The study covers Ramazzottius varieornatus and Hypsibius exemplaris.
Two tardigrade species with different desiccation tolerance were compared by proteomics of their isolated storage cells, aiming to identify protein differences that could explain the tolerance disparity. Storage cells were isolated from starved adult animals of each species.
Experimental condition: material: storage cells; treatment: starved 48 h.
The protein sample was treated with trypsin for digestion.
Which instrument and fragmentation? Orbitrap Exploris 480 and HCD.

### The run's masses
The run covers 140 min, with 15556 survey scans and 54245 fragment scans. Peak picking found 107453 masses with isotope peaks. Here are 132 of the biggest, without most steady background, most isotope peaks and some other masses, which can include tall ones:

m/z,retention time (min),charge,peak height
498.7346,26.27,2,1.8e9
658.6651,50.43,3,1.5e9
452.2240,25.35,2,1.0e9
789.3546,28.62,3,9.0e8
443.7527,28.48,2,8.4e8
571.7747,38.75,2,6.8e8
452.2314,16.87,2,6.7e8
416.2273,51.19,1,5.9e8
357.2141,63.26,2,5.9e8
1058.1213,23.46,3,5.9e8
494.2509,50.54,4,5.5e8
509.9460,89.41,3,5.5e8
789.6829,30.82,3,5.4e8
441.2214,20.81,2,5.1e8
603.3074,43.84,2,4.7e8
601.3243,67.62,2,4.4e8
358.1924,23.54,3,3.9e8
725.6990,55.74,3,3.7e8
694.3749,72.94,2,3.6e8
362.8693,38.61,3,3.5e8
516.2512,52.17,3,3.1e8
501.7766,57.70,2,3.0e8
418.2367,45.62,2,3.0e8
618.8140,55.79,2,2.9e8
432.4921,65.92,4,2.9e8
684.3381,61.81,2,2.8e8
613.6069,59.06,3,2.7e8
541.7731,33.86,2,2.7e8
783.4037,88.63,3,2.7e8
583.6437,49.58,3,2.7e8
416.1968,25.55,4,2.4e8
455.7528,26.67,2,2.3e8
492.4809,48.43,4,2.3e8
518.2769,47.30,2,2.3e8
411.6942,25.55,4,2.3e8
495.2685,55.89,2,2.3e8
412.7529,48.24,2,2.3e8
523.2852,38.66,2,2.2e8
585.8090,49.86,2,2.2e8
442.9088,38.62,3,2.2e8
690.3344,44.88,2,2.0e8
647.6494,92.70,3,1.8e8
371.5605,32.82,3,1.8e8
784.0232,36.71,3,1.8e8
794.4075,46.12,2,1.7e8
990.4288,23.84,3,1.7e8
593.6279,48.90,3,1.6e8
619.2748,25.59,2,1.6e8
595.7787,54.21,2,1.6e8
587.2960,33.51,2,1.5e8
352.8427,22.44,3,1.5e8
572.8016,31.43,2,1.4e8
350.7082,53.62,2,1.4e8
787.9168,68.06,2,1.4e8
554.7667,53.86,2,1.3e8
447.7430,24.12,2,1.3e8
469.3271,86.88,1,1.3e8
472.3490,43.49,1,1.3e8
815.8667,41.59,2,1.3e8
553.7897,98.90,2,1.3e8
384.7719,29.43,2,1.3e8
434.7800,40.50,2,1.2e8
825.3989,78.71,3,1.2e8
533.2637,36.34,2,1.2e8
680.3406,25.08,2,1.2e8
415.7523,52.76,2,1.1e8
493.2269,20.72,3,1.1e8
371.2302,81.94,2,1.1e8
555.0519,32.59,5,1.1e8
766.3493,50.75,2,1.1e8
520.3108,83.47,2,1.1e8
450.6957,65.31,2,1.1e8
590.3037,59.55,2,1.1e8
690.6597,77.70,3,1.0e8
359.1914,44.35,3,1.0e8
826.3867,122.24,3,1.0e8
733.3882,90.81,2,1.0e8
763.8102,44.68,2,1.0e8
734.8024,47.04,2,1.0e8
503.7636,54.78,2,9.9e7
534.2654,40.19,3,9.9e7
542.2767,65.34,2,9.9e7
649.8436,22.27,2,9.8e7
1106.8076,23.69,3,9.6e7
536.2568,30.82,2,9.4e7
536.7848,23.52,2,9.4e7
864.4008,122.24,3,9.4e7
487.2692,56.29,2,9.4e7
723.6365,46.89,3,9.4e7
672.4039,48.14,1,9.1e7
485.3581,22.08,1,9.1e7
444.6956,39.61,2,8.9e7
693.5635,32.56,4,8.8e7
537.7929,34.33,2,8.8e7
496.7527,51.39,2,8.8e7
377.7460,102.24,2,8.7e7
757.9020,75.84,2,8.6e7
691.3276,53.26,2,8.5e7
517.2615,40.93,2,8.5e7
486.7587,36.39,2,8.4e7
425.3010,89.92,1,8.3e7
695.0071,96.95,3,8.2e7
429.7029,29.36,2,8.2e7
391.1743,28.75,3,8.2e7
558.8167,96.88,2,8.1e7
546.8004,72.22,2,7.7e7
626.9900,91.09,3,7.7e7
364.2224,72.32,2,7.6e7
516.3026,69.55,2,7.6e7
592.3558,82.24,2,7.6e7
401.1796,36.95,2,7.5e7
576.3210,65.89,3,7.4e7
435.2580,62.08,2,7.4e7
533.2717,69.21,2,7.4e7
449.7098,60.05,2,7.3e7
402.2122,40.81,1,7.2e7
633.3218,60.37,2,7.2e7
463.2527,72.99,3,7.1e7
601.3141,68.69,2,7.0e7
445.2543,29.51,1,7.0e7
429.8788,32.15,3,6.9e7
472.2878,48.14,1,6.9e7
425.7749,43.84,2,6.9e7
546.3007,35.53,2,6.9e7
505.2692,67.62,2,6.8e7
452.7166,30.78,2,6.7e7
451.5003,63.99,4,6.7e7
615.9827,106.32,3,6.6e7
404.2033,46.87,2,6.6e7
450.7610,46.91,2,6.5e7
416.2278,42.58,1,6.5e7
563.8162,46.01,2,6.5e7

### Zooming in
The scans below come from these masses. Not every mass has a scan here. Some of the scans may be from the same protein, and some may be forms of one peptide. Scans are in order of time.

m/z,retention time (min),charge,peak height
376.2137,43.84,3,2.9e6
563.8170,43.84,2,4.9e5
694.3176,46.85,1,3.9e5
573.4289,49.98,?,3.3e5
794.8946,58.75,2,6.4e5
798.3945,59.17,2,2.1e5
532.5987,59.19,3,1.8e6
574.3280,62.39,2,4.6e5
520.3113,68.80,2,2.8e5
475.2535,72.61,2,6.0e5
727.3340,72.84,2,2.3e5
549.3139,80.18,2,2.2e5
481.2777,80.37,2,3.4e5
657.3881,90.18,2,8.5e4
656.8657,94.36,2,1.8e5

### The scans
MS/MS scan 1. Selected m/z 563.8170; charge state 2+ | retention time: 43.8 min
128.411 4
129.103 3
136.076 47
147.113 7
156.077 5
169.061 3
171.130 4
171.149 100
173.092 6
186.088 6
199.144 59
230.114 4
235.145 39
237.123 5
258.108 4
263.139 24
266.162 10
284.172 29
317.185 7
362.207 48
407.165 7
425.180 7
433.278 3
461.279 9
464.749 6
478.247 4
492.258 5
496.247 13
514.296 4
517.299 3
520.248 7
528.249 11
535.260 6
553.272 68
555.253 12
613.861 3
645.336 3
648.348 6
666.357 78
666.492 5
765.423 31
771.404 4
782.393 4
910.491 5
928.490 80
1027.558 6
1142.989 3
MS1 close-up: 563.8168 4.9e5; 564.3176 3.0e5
ID: VVYVIGPDHK (confident, 99%)
Annotated peaks:
128.411 4 n/a
129.103 3 y1-H2O
136.076 47 imm. Y
147.113 7 y1
156.077 5 n/a
169.061 3 n/a
171.130 4 n/a
171.149 100 a2
173.092 6 n/a
186.088 6 n/a
199.144 59 b2
230.114 4 n/a
235.145 39 int(VY-CO)
237.123 5 n/a
258.108 4 n/a
263.139 24 int(VY)
266.162 10 y2-H2O
284.172 29 y2
317.185 7 n/a
362.207 48 b3
407.165 7 int(GPDH)
425.180 7 n/a
433.278 3 a4
461.279 9 b4
464.749 6 y8 2+
478.247 4 y4-H2O
492.258 5 n/a
496.247 13 y4
514.296 4 n/a
517.299 3 n/a
520.248 7 n/a
528.249 11 n/a
535.260 6 y5-H2O
553.272 68 y5
555.253 12 n/a
613.861 3 n/a
645.336 3 n/a
648.348 6 y6-H2O
666.357 78 y6
666.492 5 n/a
765.423 31 y7
771.404 4 n/a
782.393 4 n/a
910.491 5 n/a
928.490 80 y8
1027.558 6 y9
1142.989 3 n/a

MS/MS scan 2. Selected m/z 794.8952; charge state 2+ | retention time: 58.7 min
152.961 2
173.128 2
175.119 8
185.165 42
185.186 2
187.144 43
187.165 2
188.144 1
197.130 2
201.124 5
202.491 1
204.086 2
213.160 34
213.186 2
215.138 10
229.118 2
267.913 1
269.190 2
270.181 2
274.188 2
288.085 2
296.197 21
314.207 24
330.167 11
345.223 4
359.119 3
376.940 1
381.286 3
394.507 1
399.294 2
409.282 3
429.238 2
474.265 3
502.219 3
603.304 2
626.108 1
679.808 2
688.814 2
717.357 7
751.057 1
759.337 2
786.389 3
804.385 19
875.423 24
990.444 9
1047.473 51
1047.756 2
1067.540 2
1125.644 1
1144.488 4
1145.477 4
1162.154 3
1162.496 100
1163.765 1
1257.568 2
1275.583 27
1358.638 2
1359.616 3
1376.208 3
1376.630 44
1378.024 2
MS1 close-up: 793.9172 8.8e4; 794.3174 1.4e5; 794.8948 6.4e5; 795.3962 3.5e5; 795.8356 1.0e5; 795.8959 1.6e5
ID: LVTIDGDASNEEAVR (confident, 99%)
Annotated peaks:
152.961 2 n/a
173.128 2 int(VT-CO)
175.119 8 y1
185.165 42 a2
185.186 2 n/a
187.144 43 int(TI-CO)
187.165 2 n/a
188.144 1 n/a
197.130 2 int(TI-H2O)
201.124 5 int(VT)
202.491 1 n/a
204.086 2 n/a
213.160 34 b2
213.186 2 n/a
215.138 10 int(TI)
229.118 2 int(ID)
267.913 1 n/a
269.190 2 n/a
270.181 2 n/a
274.188 2 y2
288.085 2 int(DGD)
296.197 21 b3-H2O
314.207 24 b3
330.167 11 int(TID)
345.223 4 y3
359.119 3 int(DGDA)
376.940 1 n/a
381.286 3 n/a
394.507 1 n/a
399.294 2 n/a
409.282 3 b4-H2O
429.238 2 int(VTID)
474.265 3 y4
502.219 3 n/a
603.304 2 y5
626.108 1 n/a
679.808 2 y13-H2O 2+
688.814 2 y13 2+
717.357 7 y6
751.057 1 n/a
759.337 2 n/a
786.389 3 prec-NH3 2+
804.385 19 y7
875.423 24 y8
990.444 9 y9
1047.473 51 y10
1047.756 2 n/a
1067.540 2 n/a
1125.644 1 n/a
1144.488 4 y11-H2O
1145.477 4 y11-NH3
1162.154 3 n/a
1162.496 100 y11
1163.765 1 n/a
1257.568 2 y12-H2O
1275.583 27 y12
1358.638 2 n/a
1359.616 3 y13-NH3
1376.208 3 n/a
1376.630 44 y13
1378.024 2 n/a

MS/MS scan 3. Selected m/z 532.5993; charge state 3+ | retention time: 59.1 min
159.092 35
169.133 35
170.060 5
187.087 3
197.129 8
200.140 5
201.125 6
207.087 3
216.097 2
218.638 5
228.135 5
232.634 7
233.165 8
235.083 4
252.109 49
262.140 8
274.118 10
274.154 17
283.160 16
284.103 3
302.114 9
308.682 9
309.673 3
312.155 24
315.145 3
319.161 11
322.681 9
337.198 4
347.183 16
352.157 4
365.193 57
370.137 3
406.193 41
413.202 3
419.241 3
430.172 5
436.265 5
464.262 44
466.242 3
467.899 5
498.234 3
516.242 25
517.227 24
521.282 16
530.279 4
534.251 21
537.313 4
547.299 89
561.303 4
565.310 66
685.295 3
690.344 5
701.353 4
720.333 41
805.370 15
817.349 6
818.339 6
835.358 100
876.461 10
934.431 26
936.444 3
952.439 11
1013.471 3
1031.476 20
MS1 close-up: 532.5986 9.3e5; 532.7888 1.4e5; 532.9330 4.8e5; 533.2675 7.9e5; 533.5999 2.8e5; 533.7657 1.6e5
ID: HNIVTPVDWQSGDK (confident, 99%)
Annotated peaks:
159.092 35 imm. W
169.133 35 int(PV-CO)
170.060 5 n/a
187.087 3 n/a
197.129 8 int(PV)
200.140 5 int(NI-CO)
201.125 6 int(VT)
207.087 3 n/a
216.097 2 int(QS)
218.638 5 n/a
228.135 5 int(NI)
232.634 7 b4 2+
233.165 8 n/a
235.083 4 b2-NH3
252.109 49 b2
262.140 8 y2
274.118 10 int(DW-CO)
274.154 17 b5-H2O 2+
283.160 16 b5 2+
284.103 3 n/a
302.114 9 int(DW)
308.682 9 n/a
309.673 3 n/a
312.155 24 int(PVD)
315.145 3 int(WQ)
319.161 11 y3
322.681 9 b6-H2O 2+
337.198 4 a3
347.183 16 b3-H2O
352.157 4 y6-NH3 2+
365.193 57 b3
370.137 3 n/a
406.193 41 y4
413.202 3 int(TPVD)
419.241 3 n/a
430.172 5 int(DWQ)
436.265 5 a4
464.262 44 b4
466.242 3 n/a
467.899 5 n/a
498.234 3 int(PVDW)
516.242 25 y9 2+
517.227 24 y5-NH3
521.282 16 n/a
530.279 4 n/a
534.251 21 y5
537.313 4 a5
547.299 89 b5-H2O
561.303 4 n/a
565.310 66 b5
685.295 3 n/a
690.344 5 n/a
701.353 4 n/a
720.333 41 y6
805.370 15 n/a
817.349 6 y7-H2O
818.339 6 y7-NH3
835.358 100 y7
876.461 10 b8
934.431 26 y8
936.444 3 n/a
952.439 11 n/a
1013.471 3 y9-H2O
1031.476 20 y9

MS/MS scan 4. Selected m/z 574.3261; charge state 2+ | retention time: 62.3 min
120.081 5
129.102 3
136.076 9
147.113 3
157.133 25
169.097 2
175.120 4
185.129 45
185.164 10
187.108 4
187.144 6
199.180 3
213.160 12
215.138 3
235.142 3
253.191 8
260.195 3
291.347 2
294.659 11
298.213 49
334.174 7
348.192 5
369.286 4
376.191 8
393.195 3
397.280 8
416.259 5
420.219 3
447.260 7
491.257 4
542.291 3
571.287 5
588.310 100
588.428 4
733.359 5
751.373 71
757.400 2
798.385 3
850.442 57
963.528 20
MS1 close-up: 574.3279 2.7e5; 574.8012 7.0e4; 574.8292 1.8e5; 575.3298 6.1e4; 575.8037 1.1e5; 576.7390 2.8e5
ID: ALIVYPATSGR (confident, 99%)
Annotated peaks:
120.081 5 n/a
129.102 3 n/a
136.076 9 imm. Y
147.113 3 n/a
157.133 25 a2
169.097 2 int(PA)
175.120 4 y1
185.129 45 b2
185.164 10 int(IV-CO)
187.108 4 n/a
187.144 6 n/a
199.180 3 n/a
213.160 12 int(IV)
215.138 3 n/a
235.142 3 n/a
253.191 8 n/a
260.195 3 n/a
291.347 2 n/a
294.659 11 y6 2+
298.213 49 b3
334.174 7 n/a
348.192 5 n/a
369.286 4 a4
376.191 8 y7 2+
393.195 3 n/a
397.280 8 b4
416.259 5 n/a
420.219 3 y4
447.260 7 n/a
491.257 4 y5
542.291 3 n/a
571.287 5 y6-NH3
588.310 100 y6
588.428 4 n/a
733.359 5 y7-H2O
751.373 71 y7
757.400 2 n/a
798.385 3 n/a
850.442 57 y8
963.528 20 y9

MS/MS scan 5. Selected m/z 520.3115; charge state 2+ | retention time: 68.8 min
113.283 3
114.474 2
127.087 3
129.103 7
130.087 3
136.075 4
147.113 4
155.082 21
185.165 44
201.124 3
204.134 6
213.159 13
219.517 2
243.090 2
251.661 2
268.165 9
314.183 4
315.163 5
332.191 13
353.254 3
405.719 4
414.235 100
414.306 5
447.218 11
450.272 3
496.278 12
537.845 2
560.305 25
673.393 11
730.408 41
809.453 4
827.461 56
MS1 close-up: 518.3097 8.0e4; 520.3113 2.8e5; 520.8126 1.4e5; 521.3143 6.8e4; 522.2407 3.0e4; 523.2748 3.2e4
ID: VLPGILDQGK (confident, 99%)
Annotated peaks:
113.283 3 n/a
114.474 2 n/a
127.087 3 int(PG-CO)
129.103 7 y1-H2O
130.087 3 y1-NH3
136.075 4 n/a
147.113 4 y1
155.082 21 int(PG)
185.165 44 a2
201.124 3 n/a
204.134 6 y2
213.159 13 b2
219.517 2 n/a
243.090 2 n/a
251.661 2 n/a
268.165 9 int(LPG)
314.183 4 y3-H2O
315.163 5 y3-NH3
332.191 13 y3
353.254 3 n/a
405.719 4 y8-NH3 2+
414.235 100 y8 2+
414.306 5 n/a
447.218 11 y4
450.272 3 n/a
496.278 12 int(PGILD)
537.845 2 n/a
560.305 25 y5
673.393 11 y6
730.408 41 y7
809.453 4 y8-H2O
827.461 56 y8

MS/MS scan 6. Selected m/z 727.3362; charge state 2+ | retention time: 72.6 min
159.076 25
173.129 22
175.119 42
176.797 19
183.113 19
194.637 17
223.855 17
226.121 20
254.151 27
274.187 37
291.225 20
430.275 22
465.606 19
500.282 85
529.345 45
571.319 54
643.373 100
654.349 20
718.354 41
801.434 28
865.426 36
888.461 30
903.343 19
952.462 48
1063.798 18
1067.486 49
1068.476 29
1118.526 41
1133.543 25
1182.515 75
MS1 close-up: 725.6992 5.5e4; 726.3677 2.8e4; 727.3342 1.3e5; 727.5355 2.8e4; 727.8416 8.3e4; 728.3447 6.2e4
ID: ASLDDSFM[Oxidation]APEVR (confident, 99%)
Annotated peaks:
159.076 25 b2
173.129 22 n/a
175.119 42 y1
176.797 19 n/a
183.113 19 n/a
194.637 17 n/a
223.855 17 n/a
226.121 20 n/a
254.151 27 b3-H2O
274.187 37 y2
291.225 20 n/a
430.275 22 n/a
465.606 19 n/a
500.282 85 y4
529.345 45 n/a
571.319 54 y5
643.373 100 n/a
654.349 20 n/a
718.354 41 y6
801.434 28 n/a
865.426 36 y7
888.461 30 y8-CH4SO
903.343 19 n/a
952.462 48 y8
1063.798 18 n/a
1067.486 49 y9
1068.476 29 n/a
1118.526 41 n/a
1133.543 25 n/a
1182.515 75 y10

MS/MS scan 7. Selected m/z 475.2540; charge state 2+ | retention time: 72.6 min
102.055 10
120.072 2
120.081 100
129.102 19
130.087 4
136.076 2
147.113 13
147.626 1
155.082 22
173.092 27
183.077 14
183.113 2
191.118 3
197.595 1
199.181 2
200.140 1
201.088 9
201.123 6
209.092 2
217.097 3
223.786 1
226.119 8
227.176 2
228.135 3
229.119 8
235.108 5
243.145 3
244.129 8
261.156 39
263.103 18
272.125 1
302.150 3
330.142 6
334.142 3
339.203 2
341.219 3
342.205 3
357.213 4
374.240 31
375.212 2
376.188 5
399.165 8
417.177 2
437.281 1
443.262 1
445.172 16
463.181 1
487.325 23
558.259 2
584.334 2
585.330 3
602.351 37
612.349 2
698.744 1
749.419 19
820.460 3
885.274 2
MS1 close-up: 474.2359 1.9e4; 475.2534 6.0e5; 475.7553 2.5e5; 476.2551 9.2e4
ID: EAFDILNK (confident, 99%)
Annotated peaks:
102.055 10 a1
120.072 2 n/a
120.081 100 imm. F
129.102 19 y1-H2O
130.087 4 y1-NH3
136.076 2 n/a
147.113 13 y1
147.626 1 n/a
155.082 22 n/a
173.092 27 a2
183.077 14 b2-H2O
183.113 2 n/a
191.118 3 n/a
197.595 1 n/a
199.181 2 int(IL-CO)
200.140 1 int(LN-CO)
201.088 9 b2
201.123 6 int(DI-CO)
209.092 2 n/a
217.097 3 n/a
223.786 1 n/a
226.119 8 n/a
227.176 2 int(IL)
228.135 3 int(LN)
229.119 8 int(DI)
235.108 5 int(FD-CO)
243.145 3 y2-H2O
244.129 8 y2-NH3
261.156 39 y2
263.103 18 int(FD)
272.125 1 n/a
302.150 3 n/a
330.142 6 b3-H2O
334.142 3 int(AFD)
339.203 2 n/a
341.219 3 int(ILN)
342.205 3 int(DIL)
357.213 4 y3-NH3
374.240 31 y3
375.212 2 y6 2+
376.188 5 int(FDI)
399.165 8 n/a
417.177 2 n/a
437.281 1 n/a
443.262 1 n/a
445.172 16 b4-H2O
463.181 1 b4
487.325 23 y4
558.259 2 b5-H2O
584.334 2 n/a
585.330 3 y5-NH3
602.351 37 y5
612.349 2 n/a
698.744 1 n/a
749.419 19 y6
820.460 3 y7
885.274 2 n/a

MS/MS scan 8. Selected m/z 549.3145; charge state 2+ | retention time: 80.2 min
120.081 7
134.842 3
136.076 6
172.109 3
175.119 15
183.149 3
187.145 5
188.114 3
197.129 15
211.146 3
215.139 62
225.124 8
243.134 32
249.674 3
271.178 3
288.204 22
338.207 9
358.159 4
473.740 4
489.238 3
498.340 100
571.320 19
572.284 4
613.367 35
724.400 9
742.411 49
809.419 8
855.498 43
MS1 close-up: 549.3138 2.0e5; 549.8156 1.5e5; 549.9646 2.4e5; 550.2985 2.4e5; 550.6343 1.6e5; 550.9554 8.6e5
ID: ELLEDPIIR (confident, 99%)
Annotated peaks:
120.081 7 n/a
134.842 3 n/a
136.076 6 n/a
172.109 3 n/a
175.119 15 y1
183.149 3 int(PI-CO)
187.145 5 n/a
188.114 3 n/a
197.129 15 n/a
211.146 3 int(PI)
215.139 62 a2
225.124 8 b2-H2O
243.134 32 b2
249.674 3 y4 2+
271.178 3 y2-NH3
288.204 22 y2
338.207 9 b3-H2O
358.159 4 int(LED)
473.740 4 n/a
489.238 3 n/a
498.340 100 y4
571.320 19 n/a
572.284 4 n/a
613.367 35 y5
724.400 9 y6-H2O
742.411 49 y6
809.419 8 n/a
855.498 43 y7

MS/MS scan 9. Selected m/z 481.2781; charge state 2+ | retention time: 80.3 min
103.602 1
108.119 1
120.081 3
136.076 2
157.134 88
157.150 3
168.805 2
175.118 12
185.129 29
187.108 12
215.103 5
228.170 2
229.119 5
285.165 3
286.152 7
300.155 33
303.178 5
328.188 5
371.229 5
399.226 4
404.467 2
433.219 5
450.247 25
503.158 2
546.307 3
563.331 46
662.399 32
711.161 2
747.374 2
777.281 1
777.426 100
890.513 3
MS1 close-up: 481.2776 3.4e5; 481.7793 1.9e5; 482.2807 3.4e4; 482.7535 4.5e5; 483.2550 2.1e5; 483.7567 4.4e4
ID: ALDVLFQR (confident, 99%)
Annotated peaks:
103.602 1 n/a
108.119 1 n/a
120.081 3 imm. F
136.076 2 n/a
157.134 88 a2
157.150 3 n/a
168.805 2 n/a
175.118 12 y1
185.129 29 b2
187.108 12 int(DV-CO)
215.103 5 int(DV)
228.170 2 n/a
229.119 5 int(LD)
285.165 3 y2-H2O
286.152 7 y2-NH3
300.155 33 b3
303.178 5 y2
328.188 5 int(LDV)
371.229 5 a4
399.226 4 b4
404.467 2 n/a
433.219 5 y3-NH3
450.247 25 y3
503.158 2 n/a
546.307 3 y4-NH3
563.331 46 y4
662.399 32 y5
711.161 2 n/a
747.374 2 n/a
777.281 1 n/a
777.426 100 y6
890.513 3 y7

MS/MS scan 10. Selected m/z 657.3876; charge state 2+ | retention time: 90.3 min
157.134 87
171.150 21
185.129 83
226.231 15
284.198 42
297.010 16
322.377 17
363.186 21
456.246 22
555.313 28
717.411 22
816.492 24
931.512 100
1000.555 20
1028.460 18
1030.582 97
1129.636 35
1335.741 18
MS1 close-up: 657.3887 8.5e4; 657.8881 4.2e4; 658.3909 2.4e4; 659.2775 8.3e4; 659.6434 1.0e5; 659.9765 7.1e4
ID: ALVVDVQLIESK (confident, 99%)
Annotated peaks:
157.134 87 a2
171.150 21 n/a
185.129 83 b2
226.231 15 n/a
284.198 42 b3
297.010 16 n/a
322.377 17 n/a
363.186 21 y3
456.246 22 int(DVQL)
555.313 28 n/a
717.411 22 y6
816.492 24 y7
931.512 100 y8
1000.555 20 n/a
1028.460 18 n/a
1030.582 97 y9
1129.636 35 y10
1335.741 18 n/a

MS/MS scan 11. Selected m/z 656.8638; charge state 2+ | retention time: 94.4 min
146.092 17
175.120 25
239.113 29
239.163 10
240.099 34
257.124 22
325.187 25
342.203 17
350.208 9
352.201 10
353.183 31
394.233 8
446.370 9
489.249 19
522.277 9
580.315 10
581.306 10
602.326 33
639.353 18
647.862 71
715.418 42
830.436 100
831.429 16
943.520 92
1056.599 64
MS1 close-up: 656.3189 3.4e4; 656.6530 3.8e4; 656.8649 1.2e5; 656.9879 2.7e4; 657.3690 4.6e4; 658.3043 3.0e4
ID: QQILDLLNAER (confident, 99%)
Annotated peaks:
146.092 17 n/a
175.120 25 y1
239.113 29 b2-H2O
239.163 10 n/a
240.099 34 b2-NH3
257.124 22 b2
325.187 25 n/a
342.203 17 int(ILD)
350.208 9 n/a
352.201 10 b3-H2O
353.183 31 b3-NH3
394.233 8 n/a
446.370 9 n/a
489.249 19 y4
522.277 9 n/a
580.315 10 b5-H2O
581.306 10 n/a
602.326 33 y5
639.353 18 n/a
647.862 71 prec-H2O 2+
715.418 42 y6
830.436 100 y7
831.429 16 n/a
943.520 92 y8
1056.599 64 y9

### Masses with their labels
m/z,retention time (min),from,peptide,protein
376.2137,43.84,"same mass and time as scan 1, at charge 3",VVYVIGPDHK,1-Cys peroxiredoxin (A0A1D1V2X3)
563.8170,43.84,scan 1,VVYVIGPDHK,1-Cys peroxiredoxin (A0A1D1V2X3)
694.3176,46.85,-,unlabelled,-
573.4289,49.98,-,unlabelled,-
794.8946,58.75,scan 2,LVTIDGDASNEEAVR,PCI domain-containing protein (A0A1D1W4U8)
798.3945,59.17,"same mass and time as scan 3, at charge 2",HNIVTPVDWQSGDK,1-Cys peroxiredoxin (A0A1D1V2X3)
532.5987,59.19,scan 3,HNIVTPVDWQSGDK,1-Cys peroxiredoxin (A0A1D1V2X3)
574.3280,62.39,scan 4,ALIVYPATSGR,1-Cys peroxiredoxin (A0A1D1V2X3)
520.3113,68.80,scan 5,VLPGILDQGK,PCI domain-containing protein (A0A1D1W4U8)
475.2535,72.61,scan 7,EAFDILNK,PCI domain-containing protein (A0A1D1W4U8)
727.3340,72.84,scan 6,ASLDDSFM[Oxidation]APEVR,SCP domain-containing protein (A0A1D1UNW2)
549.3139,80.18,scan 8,ELLEDPIIR,PCI domain-containing protein (A0A1D1W4U8)
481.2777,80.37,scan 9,ALDVLFQR,PCI domain-containing protein (A0A1D1W4U8)
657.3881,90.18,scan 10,ALVVDVQLIESK,PCI domain-containing protein (A0A1D1W4U8)
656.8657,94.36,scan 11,QQILDLLNAER,SCP domain-containing protein (A0A1D1UNW2)

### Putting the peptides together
- Scans 1, 3 and 4: 3 peptides of 1-Cys peroxiredoxin (RvY_07642-1, A0A1D1V2X3). These scans cover residues 130-139, 142-152 and 170-183 of its 221 residues.
- Scans 2, 5, 7, 8, 9 and 10: 6 peptides of PCI domain-containing protein (RvY_16033-1, A0A1D1W4U8). These scans cover residues 19-41, 161-172, 309-317, 370-379 and 407-414 of its 419 residues.
- Scans 6 and 11: 2 peptides of SCP domain-containing protein (RvY_03664-1, A0A1D1UNW2). These scans cover residues 21-33 and 283-293 of its 395 residues.